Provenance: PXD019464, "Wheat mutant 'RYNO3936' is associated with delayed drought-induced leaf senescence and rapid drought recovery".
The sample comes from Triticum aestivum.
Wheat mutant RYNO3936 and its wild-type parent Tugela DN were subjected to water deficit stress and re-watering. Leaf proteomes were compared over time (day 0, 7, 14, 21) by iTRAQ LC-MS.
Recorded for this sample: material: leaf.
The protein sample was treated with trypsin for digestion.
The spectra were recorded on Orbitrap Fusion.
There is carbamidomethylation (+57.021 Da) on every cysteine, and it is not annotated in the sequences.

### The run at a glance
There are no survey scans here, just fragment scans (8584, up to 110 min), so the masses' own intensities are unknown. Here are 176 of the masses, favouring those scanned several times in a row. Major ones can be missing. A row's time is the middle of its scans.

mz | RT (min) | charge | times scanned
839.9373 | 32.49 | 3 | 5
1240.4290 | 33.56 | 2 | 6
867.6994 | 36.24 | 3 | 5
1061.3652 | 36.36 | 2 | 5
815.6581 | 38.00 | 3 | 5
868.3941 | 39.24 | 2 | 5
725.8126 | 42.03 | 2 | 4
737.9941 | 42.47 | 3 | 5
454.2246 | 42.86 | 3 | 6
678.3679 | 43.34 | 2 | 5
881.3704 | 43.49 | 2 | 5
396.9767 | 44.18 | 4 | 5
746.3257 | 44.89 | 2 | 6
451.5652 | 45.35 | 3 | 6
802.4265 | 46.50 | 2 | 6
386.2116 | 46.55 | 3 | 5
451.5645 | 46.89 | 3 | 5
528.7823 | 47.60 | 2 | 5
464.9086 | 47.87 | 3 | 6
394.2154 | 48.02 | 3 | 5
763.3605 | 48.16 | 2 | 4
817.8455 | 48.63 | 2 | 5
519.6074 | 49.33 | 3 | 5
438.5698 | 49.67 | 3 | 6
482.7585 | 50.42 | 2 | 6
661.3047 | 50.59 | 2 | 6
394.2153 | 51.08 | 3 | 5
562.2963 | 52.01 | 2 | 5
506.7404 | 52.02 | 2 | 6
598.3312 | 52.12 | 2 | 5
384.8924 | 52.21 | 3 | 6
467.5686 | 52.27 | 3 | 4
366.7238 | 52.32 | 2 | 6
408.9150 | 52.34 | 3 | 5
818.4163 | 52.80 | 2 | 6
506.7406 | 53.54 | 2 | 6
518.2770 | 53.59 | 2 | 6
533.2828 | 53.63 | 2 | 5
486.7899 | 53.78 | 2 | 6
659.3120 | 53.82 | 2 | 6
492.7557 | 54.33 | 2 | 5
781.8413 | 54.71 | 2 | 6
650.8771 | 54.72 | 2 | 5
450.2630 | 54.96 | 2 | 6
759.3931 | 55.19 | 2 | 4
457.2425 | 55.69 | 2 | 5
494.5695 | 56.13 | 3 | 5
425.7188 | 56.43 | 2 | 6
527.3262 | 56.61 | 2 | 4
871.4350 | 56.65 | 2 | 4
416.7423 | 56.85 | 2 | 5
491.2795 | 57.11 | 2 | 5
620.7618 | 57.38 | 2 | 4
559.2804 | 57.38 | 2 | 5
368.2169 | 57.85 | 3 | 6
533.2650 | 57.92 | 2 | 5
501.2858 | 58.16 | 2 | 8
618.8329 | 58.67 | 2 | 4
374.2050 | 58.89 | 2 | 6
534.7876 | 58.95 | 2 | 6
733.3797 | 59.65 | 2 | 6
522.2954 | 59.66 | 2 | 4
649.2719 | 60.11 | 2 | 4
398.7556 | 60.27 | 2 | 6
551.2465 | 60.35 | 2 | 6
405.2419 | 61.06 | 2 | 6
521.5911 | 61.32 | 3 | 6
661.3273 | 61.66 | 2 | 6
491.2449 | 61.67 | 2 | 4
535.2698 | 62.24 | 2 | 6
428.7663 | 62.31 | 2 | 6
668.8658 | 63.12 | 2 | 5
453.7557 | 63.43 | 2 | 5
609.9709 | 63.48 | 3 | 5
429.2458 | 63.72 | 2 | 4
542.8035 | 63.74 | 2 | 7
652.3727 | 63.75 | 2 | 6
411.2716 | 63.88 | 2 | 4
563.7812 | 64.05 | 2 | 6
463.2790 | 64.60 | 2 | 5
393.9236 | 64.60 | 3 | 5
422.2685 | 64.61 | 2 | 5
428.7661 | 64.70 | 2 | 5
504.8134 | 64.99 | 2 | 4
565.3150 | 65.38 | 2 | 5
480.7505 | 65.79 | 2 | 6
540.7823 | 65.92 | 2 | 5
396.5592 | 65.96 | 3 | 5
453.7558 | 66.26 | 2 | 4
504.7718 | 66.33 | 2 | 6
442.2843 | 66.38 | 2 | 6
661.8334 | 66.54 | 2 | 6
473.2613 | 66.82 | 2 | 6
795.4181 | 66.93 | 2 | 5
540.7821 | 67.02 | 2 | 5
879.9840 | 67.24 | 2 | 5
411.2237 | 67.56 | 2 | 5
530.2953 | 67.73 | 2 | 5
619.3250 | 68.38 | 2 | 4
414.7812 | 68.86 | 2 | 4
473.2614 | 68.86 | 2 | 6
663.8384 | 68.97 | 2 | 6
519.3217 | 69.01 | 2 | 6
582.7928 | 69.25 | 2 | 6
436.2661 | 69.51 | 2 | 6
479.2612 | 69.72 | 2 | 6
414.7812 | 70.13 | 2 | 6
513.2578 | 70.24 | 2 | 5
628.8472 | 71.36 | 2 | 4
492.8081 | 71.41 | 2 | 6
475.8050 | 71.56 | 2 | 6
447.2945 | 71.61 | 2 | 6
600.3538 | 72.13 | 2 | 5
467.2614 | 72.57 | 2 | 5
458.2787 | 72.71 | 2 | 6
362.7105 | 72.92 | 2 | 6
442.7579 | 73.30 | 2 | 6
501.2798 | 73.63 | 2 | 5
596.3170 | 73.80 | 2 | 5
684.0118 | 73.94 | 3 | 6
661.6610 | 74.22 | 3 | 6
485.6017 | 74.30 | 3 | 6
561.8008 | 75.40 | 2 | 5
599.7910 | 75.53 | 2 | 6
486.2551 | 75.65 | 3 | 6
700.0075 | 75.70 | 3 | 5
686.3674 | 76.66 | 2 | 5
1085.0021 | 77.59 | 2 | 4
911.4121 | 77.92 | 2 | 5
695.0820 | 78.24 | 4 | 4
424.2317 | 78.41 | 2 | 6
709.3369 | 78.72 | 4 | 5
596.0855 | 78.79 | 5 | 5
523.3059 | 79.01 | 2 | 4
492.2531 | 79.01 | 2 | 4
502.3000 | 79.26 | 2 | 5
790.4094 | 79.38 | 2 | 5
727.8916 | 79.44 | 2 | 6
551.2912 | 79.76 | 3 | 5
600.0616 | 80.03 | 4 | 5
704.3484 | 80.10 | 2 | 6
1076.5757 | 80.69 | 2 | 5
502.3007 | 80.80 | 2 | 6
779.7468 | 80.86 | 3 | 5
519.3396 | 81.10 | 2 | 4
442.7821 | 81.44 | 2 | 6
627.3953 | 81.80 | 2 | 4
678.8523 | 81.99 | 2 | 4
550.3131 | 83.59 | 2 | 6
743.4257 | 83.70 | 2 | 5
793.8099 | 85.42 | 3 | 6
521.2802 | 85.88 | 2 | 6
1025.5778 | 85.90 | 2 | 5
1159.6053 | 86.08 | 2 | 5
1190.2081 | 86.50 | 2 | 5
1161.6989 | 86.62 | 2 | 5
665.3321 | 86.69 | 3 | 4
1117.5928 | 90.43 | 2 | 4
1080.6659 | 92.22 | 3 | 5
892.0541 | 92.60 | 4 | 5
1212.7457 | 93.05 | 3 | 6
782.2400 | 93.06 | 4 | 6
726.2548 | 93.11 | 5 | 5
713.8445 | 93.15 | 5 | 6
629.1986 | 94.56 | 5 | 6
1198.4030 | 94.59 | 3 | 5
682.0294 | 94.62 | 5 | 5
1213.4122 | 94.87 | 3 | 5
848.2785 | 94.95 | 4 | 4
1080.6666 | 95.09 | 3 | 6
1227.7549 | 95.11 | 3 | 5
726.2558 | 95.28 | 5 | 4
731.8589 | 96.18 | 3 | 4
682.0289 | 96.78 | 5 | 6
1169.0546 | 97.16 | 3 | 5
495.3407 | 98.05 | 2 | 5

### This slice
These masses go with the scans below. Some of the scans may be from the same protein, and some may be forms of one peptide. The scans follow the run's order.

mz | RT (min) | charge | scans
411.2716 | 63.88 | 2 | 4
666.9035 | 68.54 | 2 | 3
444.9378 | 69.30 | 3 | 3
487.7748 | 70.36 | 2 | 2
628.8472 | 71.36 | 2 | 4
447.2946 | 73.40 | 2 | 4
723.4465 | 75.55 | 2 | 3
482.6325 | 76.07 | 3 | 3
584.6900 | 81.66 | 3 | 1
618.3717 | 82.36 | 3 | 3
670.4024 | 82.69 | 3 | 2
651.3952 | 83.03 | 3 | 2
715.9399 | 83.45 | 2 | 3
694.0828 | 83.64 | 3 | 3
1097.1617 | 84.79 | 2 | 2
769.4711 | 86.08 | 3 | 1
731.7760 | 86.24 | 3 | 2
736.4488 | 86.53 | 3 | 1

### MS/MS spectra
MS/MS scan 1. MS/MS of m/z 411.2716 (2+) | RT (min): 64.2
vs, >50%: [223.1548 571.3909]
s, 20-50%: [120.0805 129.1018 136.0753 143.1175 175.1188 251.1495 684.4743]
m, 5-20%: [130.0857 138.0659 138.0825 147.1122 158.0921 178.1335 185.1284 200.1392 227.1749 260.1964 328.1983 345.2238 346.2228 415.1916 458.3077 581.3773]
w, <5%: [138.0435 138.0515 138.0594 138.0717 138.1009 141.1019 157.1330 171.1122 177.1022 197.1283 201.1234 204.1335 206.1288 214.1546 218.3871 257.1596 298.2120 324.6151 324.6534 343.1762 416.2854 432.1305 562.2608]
Top candidate: HLLLAVR (90%)
Peak assignments: internal AV-28 = 143.1175 | internal LA-28 = 157.1330 | y_1-17 = 158.0921 | internal AV = 171.1122 | y_1 = 175.1188 | internal LA = 185.1284 | a_2 = 223.1548 | internal LL = 227.1749 | b_2 = 251.1495 | y_2-17 = 257.1596 | internal LLA = 298.2120 | y_3-17 = 328.1983 | y_3 = 345.2238 | b_3-18 = 346.2228 | y_4 = 458.3077 | y_5 = 571.3909 | y_6 = 684.4743

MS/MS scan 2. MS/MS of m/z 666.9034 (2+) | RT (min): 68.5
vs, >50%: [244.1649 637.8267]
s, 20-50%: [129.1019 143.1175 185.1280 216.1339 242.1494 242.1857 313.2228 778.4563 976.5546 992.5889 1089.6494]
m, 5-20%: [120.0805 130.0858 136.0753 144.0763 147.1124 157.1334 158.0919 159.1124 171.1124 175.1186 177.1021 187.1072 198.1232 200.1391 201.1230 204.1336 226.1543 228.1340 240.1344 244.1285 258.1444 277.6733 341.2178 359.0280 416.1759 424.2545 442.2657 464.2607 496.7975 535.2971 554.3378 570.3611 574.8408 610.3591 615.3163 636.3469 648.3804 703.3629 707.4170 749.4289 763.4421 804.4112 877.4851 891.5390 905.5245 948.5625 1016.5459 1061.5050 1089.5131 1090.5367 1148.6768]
Top candidate: LAGVTIAHGGVIPK (99%)
Peak assignments: y_1-18 = 129.1019 | y_1-17 = 130.0858 | y_1 = 147.1124 | a_2 = 157.1334 | b_2 = 185.1280 | internal VT = 201.1230 | y_2-18 = 226.1543 | internal AGV = 228.1340 | internal GVT-18 = 240.1344 | b_3 = 242.1494 | y_2 = 244.1649 | internal GVT = 258.1444 | a_4 = 313.2228 | b_4 = 341.2178 | b_5-18 = 424.2545 | b_5 = 442.2657 | y_10^2 = 496.7975 | y_6 = 570.3611 | y_12^2 = 574.8408 | y_13^2 = 610.3591 | y_7 = 707.4170 | b_8 = 763.4421 | y_8 = 778.4563 | b_10 = 877.4851 | y_9 = 891.5390 | a_11 = 948.5625 | b_11 = 976.5546 | y_10 = 992.5889 | b_12 = 1089.6494 | y_12 = 1148.6768

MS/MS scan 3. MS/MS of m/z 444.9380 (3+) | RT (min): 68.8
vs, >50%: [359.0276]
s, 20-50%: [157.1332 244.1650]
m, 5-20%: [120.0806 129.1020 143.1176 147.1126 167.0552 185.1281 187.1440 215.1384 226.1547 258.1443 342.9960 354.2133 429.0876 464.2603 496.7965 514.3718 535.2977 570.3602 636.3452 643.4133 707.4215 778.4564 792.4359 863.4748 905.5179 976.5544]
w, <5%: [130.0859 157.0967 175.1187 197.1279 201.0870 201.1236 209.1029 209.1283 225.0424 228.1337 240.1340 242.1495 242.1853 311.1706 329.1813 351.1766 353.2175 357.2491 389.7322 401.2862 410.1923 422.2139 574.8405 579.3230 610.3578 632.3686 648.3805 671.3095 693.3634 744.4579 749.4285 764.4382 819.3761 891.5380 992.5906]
The same neutral mass as scan 2, in a different charge state and at about the same time. Recurring here: that scan's y_6, y_7, y_8, y_9, y_10, y_10^2, y_12^2 and y_13^2.
Top candidate: LAGVTIAHGGVIPK (99%)
Peak assignments: y_1-18 = 129.1020 | y_1-17 = 130.0859 | y_1 = 147.1126 | a_2 = 157.1332 | b_2 = 185.1281 | y_2-18 = 226.1547 | internal AGV = 228.1337 | internal GVT-18 = 240.1340 | b_3 = 242.1495 | y_2 = 244.1650 | internal GVT = 258.1443 | internal AGVT = 329.1813 | internal HGGV = 351.1766 | y_7^2 = 354.2133 | y_3 = 357.2491 | y_8^2 = 389.7322 | y_10^2 = 496.7965 | y_6 = 570.3602 | y_12^2 = 574.8405 | y_13^2 = 610.3578 | y_7 = 707.4215 | y_8 = 778.4564 | y_9 = 891.5380 | b_11 = 976.5544 | y_10 = 992.5906

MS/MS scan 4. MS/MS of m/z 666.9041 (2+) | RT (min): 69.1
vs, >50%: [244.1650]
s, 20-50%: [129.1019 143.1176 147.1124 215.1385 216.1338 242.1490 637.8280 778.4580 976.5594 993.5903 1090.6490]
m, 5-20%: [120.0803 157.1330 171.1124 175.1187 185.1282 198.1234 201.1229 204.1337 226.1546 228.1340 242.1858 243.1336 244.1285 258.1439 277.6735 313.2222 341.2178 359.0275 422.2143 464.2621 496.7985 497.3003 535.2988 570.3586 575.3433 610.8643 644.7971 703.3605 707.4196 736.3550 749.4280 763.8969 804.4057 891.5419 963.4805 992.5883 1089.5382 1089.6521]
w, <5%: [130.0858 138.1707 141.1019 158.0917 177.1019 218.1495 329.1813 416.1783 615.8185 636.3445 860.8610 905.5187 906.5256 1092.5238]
Same precursor as scan 2. Shared peaks include scan 2's y_1, y_2, y_6, y_7, y_8, y_9, y_10 and y_10^2.
Top candidate: LAGVTIAHGGVIPK (99%)
Peak assignments: y_1-18 = 129.1019 | y_1-17 = 130.0858 | y_1 = 147.1124 | a_2 = 157.1330 | b_2 = 185.1282 | y_2-18 = 226.1546 | internal AGV = 228.1340 | b_3 = 242.1490 | y_2 = 244.1650 | internal GVT = 258.1439 | a_4 = 313.2222 | internal AGVT = 329.1813 | b_4 = 341.2178 | y_10^2 = 496.7985 | y_10^2 M+1 = 497.3003 | y_6 = 570.3586 | y_7 = 707.4196 | y_8 = 778.4580 | y_9 = 891.5419 | b_11 = 976.5594 | y_10 = 992.5883 | b_12 = 1089.6521

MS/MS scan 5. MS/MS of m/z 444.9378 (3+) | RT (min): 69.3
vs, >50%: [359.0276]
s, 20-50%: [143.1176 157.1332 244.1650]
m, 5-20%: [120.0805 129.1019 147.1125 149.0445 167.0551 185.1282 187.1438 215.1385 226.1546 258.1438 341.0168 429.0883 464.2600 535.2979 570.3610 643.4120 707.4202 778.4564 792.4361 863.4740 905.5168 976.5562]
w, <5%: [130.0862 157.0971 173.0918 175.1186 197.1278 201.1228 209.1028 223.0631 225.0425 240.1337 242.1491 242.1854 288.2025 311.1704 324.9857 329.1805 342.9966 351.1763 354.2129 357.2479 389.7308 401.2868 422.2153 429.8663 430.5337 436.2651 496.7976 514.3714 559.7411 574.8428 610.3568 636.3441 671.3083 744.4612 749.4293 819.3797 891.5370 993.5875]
Same precursor as scan 3. The peaks in common include that scan's y_7, y_7^2, y_8, y_8^2, y_9, y_10^2, y_12^2 and y_13^2.
Top candidate: LAGVTIAHGGVIPK (99%)
Peak assignments: y_1-18 = 129.1019 | y_1-17 = 130.0862 | y_1 = 147.1125 | a_2 = 157.1332 | b_2 = 185.1282 | y_2-18 = 226.1546 | internal GVT-18 = 240.1337 | b_3 = 242.1491 | y_2 = 244.1650 | internal GVT = 258.1438 | internal AGVT = 329.1805 | internal HGGV = 351.1763 | y_7^2 = 354.2129 | y_3 = 357.2479 | y_8^2 = 389.7308 | y_10^2 = 496.7976 | y_6 = 570.3610 | y_12^2 = 574.8428 | y_13^2 = 610.3568 | y_7 = 707.4202 | y_8 = 778.4564 | y_9 = 891.5370 | b_11 = 976.5562

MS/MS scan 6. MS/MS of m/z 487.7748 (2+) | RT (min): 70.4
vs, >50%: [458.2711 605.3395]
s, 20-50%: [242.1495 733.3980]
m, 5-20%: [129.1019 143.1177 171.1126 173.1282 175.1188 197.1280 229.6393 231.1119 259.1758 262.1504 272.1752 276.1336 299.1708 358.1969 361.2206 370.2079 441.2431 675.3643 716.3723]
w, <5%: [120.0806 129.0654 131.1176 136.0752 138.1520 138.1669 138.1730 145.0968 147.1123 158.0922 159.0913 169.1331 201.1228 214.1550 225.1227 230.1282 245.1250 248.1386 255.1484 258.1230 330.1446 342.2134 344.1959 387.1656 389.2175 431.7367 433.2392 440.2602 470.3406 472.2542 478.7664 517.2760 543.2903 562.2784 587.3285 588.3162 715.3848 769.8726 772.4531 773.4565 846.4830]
Top candidate: AGLQFPVSR (99%)
Peak assignments: immonium F = 120.0806 | b_2 = 129.0654 | internal GL-28 = 143.1177 | y_1-17 = 158.0922 | internal PV-28 = 169.1331 | internal GL = 171.1126 | y_1 = 175.1188 | internal PV = 197.1280 | a_3 = 214.1550 | y_4^2 = 229.6393 | b_3 = 242.1495 | y_2-17 = 245.1250 | internal QF-28 = 248.1386 | y_2 = 262.1504 | internal QF = 276.1336 | internal GLQ = 299.1708 | a_4 = 342.2134 | y_3-17 = 344.1959 | y_6-18^2 = 358.1969 | y_3 = 361.2206 | b_4 = 370.2079 | internal LQF = 389.2175 | y_4-18 = 440.2602 | y_4-17 = 441.2431 | y_4 = 458.2711 | internal QFPV = 472.2542 | prec-18^2 = 478.7664 | b_5 = 517.2760 | y_5-18 = 587.3285 | y_5-17 = 588.3162 | y_5 = 605.3395 | y_6-18 = 715.3848 | y_6-17 = 716.3723 | y_6 = 733.3980 | y_7 = 846.4830

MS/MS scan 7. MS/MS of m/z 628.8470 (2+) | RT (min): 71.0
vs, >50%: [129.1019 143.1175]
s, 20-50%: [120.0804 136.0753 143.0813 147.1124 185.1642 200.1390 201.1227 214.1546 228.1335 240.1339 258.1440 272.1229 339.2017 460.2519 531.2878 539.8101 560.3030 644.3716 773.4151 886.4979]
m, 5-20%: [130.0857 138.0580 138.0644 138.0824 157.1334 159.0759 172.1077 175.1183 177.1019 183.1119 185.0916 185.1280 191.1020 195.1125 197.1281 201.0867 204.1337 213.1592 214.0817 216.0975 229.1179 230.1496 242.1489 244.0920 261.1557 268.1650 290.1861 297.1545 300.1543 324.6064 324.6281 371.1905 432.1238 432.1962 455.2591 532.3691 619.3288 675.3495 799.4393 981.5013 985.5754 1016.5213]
Top candidate: AAEVLELAGNAAK (99%)
Peak assignments: y_1-18 = 129.1019 | y_1-17 = 130.0857 | b_2 = 143.0813 | y_1 = 147.1124 | y_2-18 = 200.1390 | y_2-17 = 201.1227 | internal LAG = 242.1489 | b_3 = 272.1229 | internal AEV = 300.1543 | b_4 = 371.1905 | y_5 = 460.2519 | y_6 = 531.2878 | y_7 = 644.3716 | y_8 = 773.4151 | y_9 = 886.4979 | y_10 = 985.5754

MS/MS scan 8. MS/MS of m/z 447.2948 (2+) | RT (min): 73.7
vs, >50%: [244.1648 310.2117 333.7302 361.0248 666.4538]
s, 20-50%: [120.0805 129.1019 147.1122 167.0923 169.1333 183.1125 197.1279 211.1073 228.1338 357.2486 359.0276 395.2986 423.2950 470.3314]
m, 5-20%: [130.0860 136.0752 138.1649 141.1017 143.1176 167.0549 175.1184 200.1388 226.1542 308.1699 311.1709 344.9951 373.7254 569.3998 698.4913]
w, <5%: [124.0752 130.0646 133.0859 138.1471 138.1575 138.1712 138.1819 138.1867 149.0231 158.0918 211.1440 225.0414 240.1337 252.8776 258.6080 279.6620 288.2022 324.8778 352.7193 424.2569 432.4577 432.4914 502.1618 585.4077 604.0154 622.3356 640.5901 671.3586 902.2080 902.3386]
Top candidate: INPVLLPK (99%)
Peak assignments: y_1-18 = 129.1019 | y_1-17 = 130.0860 | y_1 = 147.1122 | a_2 = 200.1388 | b_2-17 = 211.1073 | y_2-18 = 226.1542 | b_2 = 228.1338 | y_2 = 244.1648 | internal PVL = 310.2117 | internal NPV = 311.1709 | y_6^2 = 333.7302 | y_3 = 357.2486 | internal PVLL = 423.2950 | b_4 = 424.2569 | y_4 = 470.3314 | y_5 = 569.3998 | y_6 = 666.4538

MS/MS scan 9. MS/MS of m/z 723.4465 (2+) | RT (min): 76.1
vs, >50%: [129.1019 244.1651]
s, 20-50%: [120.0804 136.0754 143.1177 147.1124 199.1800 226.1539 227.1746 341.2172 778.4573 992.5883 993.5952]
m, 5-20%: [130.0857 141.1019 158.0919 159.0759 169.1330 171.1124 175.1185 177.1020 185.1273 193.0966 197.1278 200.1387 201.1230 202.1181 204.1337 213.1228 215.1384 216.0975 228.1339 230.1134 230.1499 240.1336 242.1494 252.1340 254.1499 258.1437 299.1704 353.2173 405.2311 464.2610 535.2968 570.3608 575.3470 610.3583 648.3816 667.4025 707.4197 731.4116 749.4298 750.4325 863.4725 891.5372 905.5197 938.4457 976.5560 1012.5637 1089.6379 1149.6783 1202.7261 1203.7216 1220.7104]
Compared with scan 4, this peptide measures about 113.08 Da heavier. Shared peaks include that scan's y_1, y_2, y_6, y_7, y_8, y_9 and y_10. Moved by the same mass: that scan's b_11 to 1089.6379 (b_12 here), b_12 to 1202.7261 (b_13 here).
Top candidate: LLAGVTIAHGGVIPK (99%)
Peak assignments: y_1-18 = 129.1019 | y_1-17 = 130.0857 | y_1 = 147.1124 | a_2 = 199.1800 | y_2-18 = 226.1539 | b_2 = 227.1746 | internal AGV = 228.1339 | internal GVT-18 = 240.1336 | internal LAG = 242.1494 | y_2 = 244.1651 | internal GVT = 258.1437 | internal LAGV = 341.2172 | y_6 = 570.3608 | y_13^2 = 610.3583 | y_7 = 707.4197 | y_8 = 778.4573 | y_9 = 891.5372 | y_10 = 992.5883 | y_10 M+1 = 993.5952 | b_12 = 1089.6379 | b_13 = 1202.7261

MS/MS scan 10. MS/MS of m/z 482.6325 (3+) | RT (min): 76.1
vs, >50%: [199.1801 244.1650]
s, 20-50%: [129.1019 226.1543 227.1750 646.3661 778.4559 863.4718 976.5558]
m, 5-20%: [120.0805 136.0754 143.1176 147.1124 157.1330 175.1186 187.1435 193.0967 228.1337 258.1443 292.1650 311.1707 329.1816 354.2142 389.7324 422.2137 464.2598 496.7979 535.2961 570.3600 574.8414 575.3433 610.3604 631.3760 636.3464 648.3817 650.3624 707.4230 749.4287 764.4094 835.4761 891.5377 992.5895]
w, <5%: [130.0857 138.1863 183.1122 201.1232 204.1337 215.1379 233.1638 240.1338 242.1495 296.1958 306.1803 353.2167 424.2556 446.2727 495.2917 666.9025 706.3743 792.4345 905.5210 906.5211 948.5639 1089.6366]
The same neutral mass as scan 9, in a different charge state and at about the same time. Shared peaks include scan 9's y_1, y_2, y_6, y_7, y_8, y_9, y_10 and y_13^2.
Top candidate: LLAGVTIAHGGVIPK (99%)
Peak assignments: y_1-18 = 129.1019 | y_1-17 = 130.0857 | y_1 = 147.1124 | internal VT-18 = 183.1122 | internal TI-28 = 187.1435 | a_2 = 199.1801 | internal VT = 201.1232 | internal TI = 215.1379 | y_2-18 = 226.1543 | b_2 = 227.1750 | internal AGV = 228.1337 | internal GVT-18 = 240.1338 | internal LAG = 242.1495 | y_2 = 244.1650 | internal GVT = 258.1443 | internal AGVT = 329.1816 | y_7^2 = 354.2142 | y_8^2 = 389.7324 | y_9^2 = 446.2727 | y_10^2 = 496.7979 | y_6 = 570.3600 | y_12^2 = 574.8414 | y_12^2 M+1 = 575.3433 | y_13^2 = 610.3604 | y_14^2 = 666.9025 | y_7 = 707.4230 | y_8 = 778.4559 | y_9 = 891.5377 | y_10 = 992.5895 | b_12 = 1089.6366

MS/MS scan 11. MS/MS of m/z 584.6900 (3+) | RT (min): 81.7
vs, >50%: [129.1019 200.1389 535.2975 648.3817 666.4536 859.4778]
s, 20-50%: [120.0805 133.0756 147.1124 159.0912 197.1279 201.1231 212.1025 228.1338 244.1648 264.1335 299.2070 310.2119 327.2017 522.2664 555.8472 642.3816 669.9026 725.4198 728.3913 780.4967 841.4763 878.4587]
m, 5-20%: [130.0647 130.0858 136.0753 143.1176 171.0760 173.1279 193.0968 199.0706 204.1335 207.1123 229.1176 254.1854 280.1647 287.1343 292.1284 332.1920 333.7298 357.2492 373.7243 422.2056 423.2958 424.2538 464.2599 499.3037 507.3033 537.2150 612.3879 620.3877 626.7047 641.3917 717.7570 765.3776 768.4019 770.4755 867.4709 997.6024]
Top candidate: IAHGGVIPNINPVLLPK (50%); else IAHGGVLPNINPVLLPK (50%)
Peak assignments under the best match: y_1-18 = 129.1019 | y_1-17 = 130.0858 | y_1 = 147.1124 | y_2 = 244.1648 | internal VIP = 310.2119 | internal GGVI = 327.2017 | y_6^2 = 333.7298 | y_3 = 357.2492 | internal PVLL = 423.2958 | internal VIPN = 424.2538 | a_6 = 507.3033 | b_6 = 535.2975 | a_7 = 620.3877 | b_7 = 648.3817 | y_6 = 666.4536 | y_7 = 780.4967 | b_9 = 859.4778

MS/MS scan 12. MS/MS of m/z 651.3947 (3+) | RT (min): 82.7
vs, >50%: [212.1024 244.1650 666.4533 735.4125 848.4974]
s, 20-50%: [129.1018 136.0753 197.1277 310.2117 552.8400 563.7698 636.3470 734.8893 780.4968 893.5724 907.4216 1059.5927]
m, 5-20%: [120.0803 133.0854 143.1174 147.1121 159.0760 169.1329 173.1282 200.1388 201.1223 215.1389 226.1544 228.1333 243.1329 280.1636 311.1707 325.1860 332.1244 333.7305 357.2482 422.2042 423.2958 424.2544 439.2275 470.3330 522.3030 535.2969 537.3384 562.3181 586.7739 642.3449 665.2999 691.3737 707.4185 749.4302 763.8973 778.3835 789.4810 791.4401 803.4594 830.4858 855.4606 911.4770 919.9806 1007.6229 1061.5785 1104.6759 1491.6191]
Top candidate: VTIAHGGVIPNINPVLLPK (50%); else VTIAHGGVLPNINPVLLPK (50%)
Peak assignments under the best match: y_1-18 = 129.1018 | y_1 = 147.1121 | internal PV-28 = 169.1329 | a_2 = 173.1282 | internal PV = 197.1277 | internal NI-28 = 200.1388 | b_2 = 201.1223 | internal PN = 212.1024 | internal TI = 215.1389 | y_2-18 = 226.1544 | internal NI = 228.1333 | y_2 = 244.1650 | internal VIP = 310.2117 | internal NPV = 311.1707 | internal IPN = 325.1860 | y_6^2 = 333.7305 | y_3 = 357.2482 | internal PVLL = 423.2958 | internal VIPN = 424.2544 | internal PNIN = 439.2275 | y_4 = 470.3330 | b_5 = 522.3030 | y_10^2 = 552.8400 | b_7 = 636.3470 | y_6 = 666.4533 | y_14-17^2 = 707.4185 | b_8 = 735.4125 | y_7 = 780.4968 | b_9-18 = 830.4858 | b_9 = 848.4974 | y_8 = 893.5724 | y_9 = 1007.6229 | b_11 = 1059.5927 | y_10 = 1104.6759

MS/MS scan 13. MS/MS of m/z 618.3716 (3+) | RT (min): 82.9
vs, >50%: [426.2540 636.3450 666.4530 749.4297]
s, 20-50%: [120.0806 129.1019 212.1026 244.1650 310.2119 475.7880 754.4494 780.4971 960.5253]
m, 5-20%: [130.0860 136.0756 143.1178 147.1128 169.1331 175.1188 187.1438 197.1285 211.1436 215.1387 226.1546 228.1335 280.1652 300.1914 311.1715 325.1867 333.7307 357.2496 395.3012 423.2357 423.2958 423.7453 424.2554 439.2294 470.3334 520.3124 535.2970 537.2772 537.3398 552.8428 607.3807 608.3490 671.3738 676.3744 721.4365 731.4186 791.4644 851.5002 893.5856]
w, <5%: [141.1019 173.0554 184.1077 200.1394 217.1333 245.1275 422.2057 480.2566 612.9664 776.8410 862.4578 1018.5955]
Top candidate: TIAHGGVIPNINPVLLPK (50%); else TIAHGGVLPNINPVLLPK (50%)
Peak assignments under the best match: y_1-18 = 129.1019 | y_1-17 = 130.0860 | y_1 = 147.1128 | internal PN-28 = 184.1077 | a_2 = 187.1438 | b_2-18 = 197.1285 | internal NI-28 = 200.1394 | internal IP = 211.1436 | internal PN = 212.1026 | b_2 = 215.1387 | y_2-18 = 226.1546 | internal NI = 228.1335 | y_2 = 244.1650 | internal VIP = 310.2119 | internal NPV = 311.1715 | internal IPN = 325.1867 | y_6^2 = 333.7307 | y_3 = 357.2496 | b_4 = 423.2357 | internal PVLL = 423.2958 | b_9^2 = 423.7453 | internal VIPN = 424.2554 | internal PNIN = 439.2294 | y_4 = 470.3334 | b_5 = 480.2566 | b_6 = 537.2772 | y_10^2 = 552.8428 | a_7 = 608.3490 | b_7 = 636.3450 | y_6 = 666.4530 | a_8 = 721.4365 | b_8-18 = 731.4186 | b_8 = 749.4297 | y_7 = 780.4971 | y_8 = 893.5856 | b_10 = 960.5253

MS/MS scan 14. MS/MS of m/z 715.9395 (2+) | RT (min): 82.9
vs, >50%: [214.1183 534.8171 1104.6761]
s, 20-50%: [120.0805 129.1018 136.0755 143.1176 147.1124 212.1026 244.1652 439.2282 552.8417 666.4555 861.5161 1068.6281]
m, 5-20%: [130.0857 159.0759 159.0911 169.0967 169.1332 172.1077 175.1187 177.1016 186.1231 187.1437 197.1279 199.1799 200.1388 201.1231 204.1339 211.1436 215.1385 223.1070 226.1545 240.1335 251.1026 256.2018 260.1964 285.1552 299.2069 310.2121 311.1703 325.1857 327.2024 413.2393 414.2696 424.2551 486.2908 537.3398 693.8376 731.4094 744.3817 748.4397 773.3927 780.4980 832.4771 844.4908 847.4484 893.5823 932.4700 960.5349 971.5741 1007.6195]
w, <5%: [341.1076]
Top candidate: GGVIPNINPVLLPK (50%); else GGVLPNINPVLLPK (50%)
Peak assignments under the best match: y_1-18 = 129.1018 | y_1-17 = 130.0857 | y_1 = 147.1124 | a_3 = 186.1231 | b_3 = 214.1183 | y_2-18 = 226.1545 | y_2 = 244.1652 | a_4 = 299.2069 | internal VIP = 310.2121 | internal NPV = 311.1703 | internal IPN = 325.1857 | b_4 = 327.2024 | b_5 = 424.2551 | internal PNIN = 439.2282 | y_10^2 = 552.8417 | y_6 = 666.4555 | y_7 = 780.4980 | y_8 = 893.5823 | y_9 = 1007.6195 | y_10 = 1104.6761

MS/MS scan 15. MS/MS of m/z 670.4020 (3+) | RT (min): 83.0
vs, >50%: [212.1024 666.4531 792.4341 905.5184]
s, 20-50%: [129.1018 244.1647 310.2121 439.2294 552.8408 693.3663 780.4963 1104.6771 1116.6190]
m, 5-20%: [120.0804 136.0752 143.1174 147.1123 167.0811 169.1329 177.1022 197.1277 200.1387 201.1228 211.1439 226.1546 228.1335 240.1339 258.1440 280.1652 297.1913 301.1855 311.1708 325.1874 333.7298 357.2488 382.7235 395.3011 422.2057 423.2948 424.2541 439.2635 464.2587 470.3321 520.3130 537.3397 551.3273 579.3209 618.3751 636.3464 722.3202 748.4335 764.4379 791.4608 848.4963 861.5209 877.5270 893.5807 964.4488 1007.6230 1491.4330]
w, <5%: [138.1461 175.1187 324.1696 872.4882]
Top candidate: GVTIAHGGVIPNINPVLLPK (50%); else GVTIAHGGVLPNINPVLLPK (50%)
Peak assignments under the best match: a_2 = 129.1018 | y_1 = 147.1123 | internal PV-28 = 169.1329 | internal PV = 197.1277 | internal NI-28 = 200.1387 | internal VT = 201.1228 | internal IP = 211.1439 | internal PN = 212.1024 | y_2-18 = 226.1546 | internal NI = 228.1335 | b_3-18 = 240.1339 | y_2 = 244.1647 | b_3 = 258.1440 | internal VIP = 310.2121 | internal NPV = 311.1708 | internal IPN = 325.1874 | y_6^2 = 333.7298 | y_3 = 357.2488 | internal PVLL = 423.2948 | b_5-18 = 424.2541 | internal PNIN = 439.2294 | y_4 = 470.3321 | a_6 = 551.3273 | y_10^2 = 552.8408 | b_6 = 579.3209 | b_7 = 636.3464 | y_6 = 666.4531 | b_8 = 693.3663 | a_9 = 764.4379 | y_7 = 780.4963 | b_9 = 792.4341 | a_10 = 877.5270 | y_8 = 893.5807 | b_10 = 905.5184 | y_9 = 1007.6230 | y_10 = 1104.6771 | b_12 = 1116.6190

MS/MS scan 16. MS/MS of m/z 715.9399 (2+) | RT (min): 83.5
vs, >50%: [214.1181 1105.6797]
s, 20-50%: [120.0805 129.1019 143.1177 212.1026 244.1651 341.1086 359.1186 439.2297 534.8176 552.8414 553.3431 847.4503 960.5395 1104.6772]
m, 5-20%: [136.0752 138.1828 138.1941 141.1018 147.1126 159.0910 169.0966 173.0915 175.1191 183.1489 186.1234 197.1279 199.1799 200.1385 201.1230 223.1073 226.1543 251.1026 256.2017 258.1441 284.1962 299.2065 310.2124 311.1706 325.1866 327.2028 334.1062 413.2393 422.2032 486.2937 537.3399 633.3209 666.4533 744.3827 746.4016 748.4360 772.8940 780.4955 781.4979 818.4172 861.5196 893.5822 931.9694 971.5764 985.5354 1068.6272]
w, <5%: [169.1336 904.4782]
Top candidate: GGVIPNINPVLLPK (50%); else GGVLPNINPVLLPK (50%)
Peak assignments under the best match: y_1-18 = 129.1019 | y_1 = 147.1126 | a_3 = 186.1234 | b_3 = 214.1181 | y_2-18 = 226.1543 | y_2 = 244.1651 | a_4 = 299.2065 | internal VIP = 310.2124 | internal NPV = 311.1706 | internal IPN = 325.1866 | b_4 = 327.2028 | internal PNIN = 439.2297 | y_10^2 = 552.8414 | y_10^2 M+1 = 553.3431 | y_6 = 666.4533 | y_7 = 780.4955 | y_8 = 893.5822 | y_10 = 1104.6772

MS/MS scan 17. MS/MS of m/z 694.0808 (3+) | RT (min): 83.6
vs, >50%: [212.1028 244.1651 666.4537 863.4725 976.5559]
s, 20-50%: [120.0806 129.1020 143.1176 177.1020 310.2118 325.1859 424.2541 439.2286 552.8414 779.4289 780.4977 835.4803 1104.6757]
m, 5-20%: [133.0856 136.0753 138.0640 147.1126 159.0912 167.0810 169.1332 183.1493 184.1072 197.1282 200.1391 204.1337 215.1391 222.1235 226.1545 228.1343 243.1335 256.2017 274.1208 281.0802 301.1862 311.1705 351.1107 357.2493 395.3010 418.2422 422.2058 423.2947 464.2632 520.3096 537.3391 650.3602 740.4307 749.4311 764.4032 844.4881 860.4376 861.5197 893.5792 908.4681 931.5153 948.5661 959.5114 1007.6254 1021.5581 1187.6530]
Top candidate: AGVTIAHGGVIPNINPVLLPK (50%); else AGVTIAHGGVLPNINPVLLPK (50%)
Peak assignments under the best match: y_1-18 = 129.1020 | y_1 = 147.1126 | internal PV-28 = 169.1332 | internal PN-28 = 184.1072 | internal PV = 197.1282 | a_3 = 200.1391 | internal PN = 212.1028 | internal TI = 215.1391 | y_2-18 = 226.1545 | b_3 = 228.1343 | y_2 = 244.1651 | internal VIP = 310.2118 | b_4-18 = 311.1705 | internal IPN = 325.1859 | y_3 = 357.2493 | internal PVLL = 423.2947 | b_5-18 = 424.2541 | internal PNIN = 439.2286 | y_10^2 = 552.8414 | b_7 = 650.3602 | y_6 = 666.4537 | b_9 = 764.4032 | y_7 = 780.4977 | a_10 = 835.4803 | b_10 = 863.4725 | y_8 = 893.5792 | a_11 = 948.5661 | b_11 = 976.5559 | y_9 = 1007.6254 | y_10 = 1104.6757 | b_13 = 1187.6530

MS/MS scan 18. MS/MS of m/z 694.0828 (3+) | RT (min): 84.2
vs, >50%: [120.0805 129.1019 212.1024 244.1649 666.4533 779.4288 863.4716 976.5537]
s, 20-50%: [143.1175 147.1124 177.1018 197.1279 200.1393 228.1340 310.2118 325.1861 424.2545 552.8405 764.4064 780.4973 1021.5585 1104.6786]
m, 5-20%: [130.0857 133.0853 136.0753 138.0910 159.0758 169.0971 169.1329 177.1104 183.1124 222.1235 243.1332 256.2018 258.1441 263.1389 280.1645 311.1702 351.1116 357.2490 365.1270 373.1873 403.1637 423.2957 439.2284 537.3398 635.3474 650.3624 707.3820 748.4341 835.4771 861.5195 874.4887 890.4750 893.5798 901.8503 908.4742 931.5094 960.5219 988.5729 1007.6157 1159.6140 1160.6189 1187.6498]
Top candidate: AGVTIAHGGVIPNINPVLLPK (50%); else AGVTIAHGGVLPNINPVLLPK (50%)
Peak assignments under the best match: y_1-18 = 129.1019 | y_1-17 = 130.0857 | y_1 = 147.1124 | internal PV-28 = 169.1329 | internal PV = 197.1279 | a_3 = 200.1393 | internal PN = 212.1024 | b_3 = 228.1340 | y_2 = 244.1649 | internal GVT = 258.1441 | internal VIP = 310.2118 | b_4-18 = 311.1702 | internal IPN = 325.1861 | y_3 = 357.2490 | internal PVLL = 423.2957 | b_5-18 = 424.2545 | internal PNIN = 439.2284 | y_10^2 = 552.8405 | internal PNINPV = 635.3474 | b_7 = 650.3624 | y_6 = 666.4533 | b_8 = 707.3820 | b_9 = 764.4064 | y_7 = 780.4973 | a_10 = 835.4771 | b_10 = 863.4716 | y_8 = 893.5798 | b_11 = 976.5537 | y_9 = 1007.6157 | y_10 = 1104.6786 | b_13 = 1187.6498

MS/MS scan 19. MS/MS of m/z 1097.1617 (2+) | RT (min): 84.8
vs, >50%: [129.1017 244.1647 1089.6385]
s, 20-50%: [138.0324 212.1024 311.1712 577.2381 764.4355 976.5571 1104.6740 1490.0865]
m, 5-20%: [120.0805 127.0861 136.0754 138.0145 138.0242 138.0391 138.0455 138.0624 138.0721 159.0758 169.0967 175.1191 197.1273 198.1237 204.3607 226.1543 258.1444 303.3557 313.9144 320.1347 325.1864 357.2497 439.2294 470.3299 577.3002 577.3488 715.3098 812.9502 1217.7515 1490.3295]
Top candidate: LAGVTIAHGGVIPNINPVLLPK (45%); else LAGVTIAHGGVLPNINPVLLPK (45%)
Peak assignments under the best match: y_1-18 = 129.1017 | y_2-18 = 226.1543 | y_2 = 244.1647 | internal GVT = 258.1444 | internal NPV = 311.1712 | internal IPN = 325.1864 | y_3 = 357.2497 | internal PNIN = 439.2294 | y_4 = 470.3299 | b_16^2 = 764.4355 | b_17^2 = 812.9502 | b_11 = 976.5571 | b_12 = 1089.6385 | y_10 = 1104.6740 | y_11 = 1217.7515

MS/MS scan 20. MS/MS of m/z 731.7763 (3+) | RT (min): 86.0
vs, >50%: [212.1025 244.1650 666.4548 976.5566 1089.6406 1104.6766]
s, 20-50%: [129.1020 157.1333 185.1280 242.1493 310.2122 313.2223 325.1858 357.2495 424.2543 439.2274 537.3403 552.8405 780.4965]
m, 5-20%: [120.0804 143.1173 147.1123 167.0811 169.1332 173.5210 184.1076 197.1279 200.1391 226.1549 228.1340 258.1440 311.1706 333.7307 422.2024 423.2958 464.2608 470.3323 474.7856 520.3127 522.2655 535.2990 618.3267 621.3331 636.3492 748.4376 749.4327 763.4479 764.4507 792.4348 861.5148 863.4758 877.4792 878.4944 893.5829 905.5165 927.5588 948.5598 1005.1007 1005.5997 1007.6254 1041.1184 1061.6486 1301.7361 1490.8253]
Top candidate: LAGVTIAHGGVIPNINPVLLPK (50%); else LAGVTIAHGGVLPNINPVLLPK (50%)
Peak assignments under the best match: y_1-18 = 129.1020 | y_1 = 147.1123 | a_2 = 157.1333 | internal PV-28 = 169.1332 | internal PN-28 = 184.1076 | b_2 = 185.1280 | internal PV = 197.1279 | internal NI-28 = 200.1391 | internal PN = 212.1025 | y_2-18 = 226.1549 | internal NI = 228.1340 | b_3 = 242.1493 | y_2 = 244.1650 | internal GVT = 258.1440 | internal VIP = 310.2122 | internal NPV = 311.1706 | internal IPN = 325.1858 | y_6^2 = 333.7307 | y_3 = 357.2495 | internal PVLL = 423.2958 | b_5-18 = 424.2543 | internal PNIN = 439.2274 | y_4 = 470.3323 | b_6-18 = 537.3403 | y_10^2 = 552.8405 | y_6 = 666.4548 | b_8 = 763.4479 | y_7 = 780.4965 | b_10 = 877.4792 | y_8 = 893.5829 | a_11 = 948.5598 | b_11 = 976.5566 | y_20^2 = 1005.1007 | y_20^2 M+1 = 1005.5997 | y_9 = 1007.6254 | a_12 = 1061.6486 | b_12 = 1089.6406 | y_10 = 1104.6766

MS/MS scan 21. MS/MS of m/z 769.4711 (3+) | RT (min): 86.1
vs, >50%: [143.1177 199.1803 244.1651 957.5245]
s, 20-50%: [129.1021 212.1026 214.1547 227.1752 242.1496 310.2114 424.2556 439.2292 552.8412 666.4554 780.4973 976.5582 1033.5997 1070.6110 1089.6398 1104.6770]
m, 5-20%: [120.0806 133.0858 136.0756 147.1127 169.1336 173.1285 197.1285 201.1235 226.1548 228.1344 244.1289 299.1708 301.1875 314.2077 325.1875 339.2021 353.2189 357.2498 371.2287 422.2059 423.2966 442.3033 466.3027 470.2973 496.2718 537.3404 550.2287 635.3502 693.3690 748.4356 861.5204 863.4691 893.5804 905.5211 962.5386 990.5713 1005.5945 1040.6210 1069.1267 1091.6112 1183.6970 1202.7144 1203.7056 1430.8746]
Top candidate: LLAGVTIAHGGVIPNINPVLLPK (50%); else LLAGVTIAHGGVLPNINPVLLPK (50%)
Peak assignments under the best match: y_1-18 = 129.1021 | y_1 = 147.1127 | a_2 = 199.1803 | y_2-18 = 226.1548 | b_2 = 227.1752 | internal AGV = 228.1344 | internal LAG = 242.1496 | y_2 = 244.1651 | internal VIP = 310.2114 | internal VTI = 314.2077 | internal IPN = 325.1875 | y_3 = 357.2498 | internal GVTI = 371.2287 | internal PVLL = 423.2966 | internal VIPN = 424.2556 | internal PNIN = 439.2292 | b_6-18 = 537.3404 | y_10^2 = 552.8412 | internal PNINPV = 635.3502 | y_6 = 666.4554 | y_7 = 780.4973 | y_8 = 893.5804 | b_11 = 990.5713 | y_21^2 = 1040.6210 | b_12 = 1089.6398 | y_10 = 1104.6770 | b_13 = 1202.7144 | y_14 = 1430.8746

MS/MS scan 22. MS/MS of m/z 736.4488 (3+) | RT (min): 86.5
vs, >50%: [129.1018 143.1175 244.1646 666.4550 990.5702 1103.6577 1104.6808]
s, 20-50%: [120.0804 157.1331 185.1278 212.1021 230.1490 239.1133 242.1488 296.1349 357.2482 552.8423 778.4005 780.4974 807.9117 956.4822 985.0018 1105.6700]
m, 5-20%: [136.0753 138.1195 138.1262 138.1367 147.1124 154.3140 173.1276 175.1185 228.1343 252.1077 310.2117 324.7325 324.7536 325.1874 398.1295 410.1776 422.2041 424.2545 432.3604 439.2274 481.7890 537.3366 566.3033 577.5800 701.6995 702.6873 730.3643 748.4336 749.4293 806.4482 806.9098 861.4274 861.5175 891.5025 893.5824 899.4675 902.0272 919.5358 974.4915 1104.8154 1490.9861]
Relative to scan 8, the neutral mass is about 1313.75 Da heavier. The peaks in common include that scan's y_1, y_2, y_3 and y_6.
Top candidate: LAGITIAHGGVIPNINPVLLPK (99%)
Peak assignments: y_1-18 = 129.1018 | y_1 = 147.1124 | a_2 = 157.1331 | b_2 = 185.1278 | b_3 = 242.1488 | y_2 = 244.1646 | internal HGG = 252.1077 | internal VIP = 310.2117 | internal IPN = 325.1874 | y_3 = 357.2482 | internal VIPN = 424.2545 | internal PNIN = 439.2274 | y_10^2 = 552.8423 | y_6 = 666.4550 | y_7 = 780.4974 | b_10 = 891.5025 | y_8 = 893.5824 | b_11 = 990.5702 | b_12 = 1103.6577 | y_10 = 1104.6808

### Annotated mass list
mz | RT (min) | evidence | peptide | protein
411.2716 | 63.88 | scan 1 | HLLLAVR | Histone H2A.2.2 (P02277) (or a close relative)
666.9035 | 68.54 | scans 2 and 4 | LAGVTIAHGGVIPK | a variant or close relative of Histone H2A.2.2 (P02277)
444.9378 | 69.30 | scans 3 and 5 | LAGVTIAHGGVIPK | a variant or close relative of Histone H2A.2.2 (P02277)
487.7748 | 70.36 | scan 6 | AGLQFPVSR | a variant or close relative of Histone H2A.2.2 (P02277)
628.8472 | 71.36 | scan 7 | AAEVLELAGNAAK | Histone H2A.2.2 (P02277) (or a close relative)
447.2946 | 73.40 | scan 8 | INPVLLPK | Histone H2A.2.2 (P02277)
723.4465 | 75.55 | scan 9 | LLAGVTIAHGGVIPK | a variant or close relative of Histone H2A.2.2 (P02277)
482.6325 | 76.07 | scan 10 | LLAGVTIAHGGVIPK | a variant or close relative of Histone H2A.2.2 (P02277)
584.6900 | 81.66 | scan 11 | IAHGGVIPNINPVLLPK (I or L uncertain) | Histone H2A.2.2 (P02277)
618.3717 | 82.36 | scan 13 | TIAHGGVIPNINPVLLPK (I or L uncertain) | Histone H2A.2.2 (P02277)
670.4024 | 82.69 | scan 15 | GVTIAHGGVIPNINPVLLPK (I or L uncertain) | Histone H2A.2.2 (P02277)
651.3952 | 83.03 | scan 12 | VTIAHGGVIPNINPVLLPK (I or L uncertain) | Histone H2A.2.2 (P02277)
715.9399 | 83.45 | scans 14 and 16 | GGVIPNINPVLLPK (I or L uncertain) | Histone H2A.2.2 (P02277)
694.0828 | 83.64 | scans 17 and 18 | AGVTIAHGGVIPNINPVLLPK (I or L uncertain) | Histone H2A.2.2 (P02277)
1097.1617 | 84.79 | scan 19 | LAGVTIAHGGVIPNINPVLLPK (I or L uncertain) | Histone H2A.2.2 (P02277)
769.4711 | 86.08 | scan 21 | LLAGVTIAHGGVIPNINPVLLPK (I or L uncertain) | Histone H2A.2.2 (P02277)
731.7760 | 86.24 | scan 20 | LAGVTIAHGGVIPNINPVLLPK (I or L uncertain) | Histone H2A.2.2 (P02277)
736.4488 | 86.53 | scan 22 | LAGITIAHGGVIPNINPVLLPK | a variant or close relative of Histone H2A.2.2 (P02277)

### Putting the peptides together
- Scans 1, 2, 3, 4, 5, 6, 7, 8, 9, 10, 11, 12, 13, 14, 15, 16, 17, 18, 19, 20, 21 and 22: 15 peptides of Histone H2A.2.2 (P02277) or of its close relatives.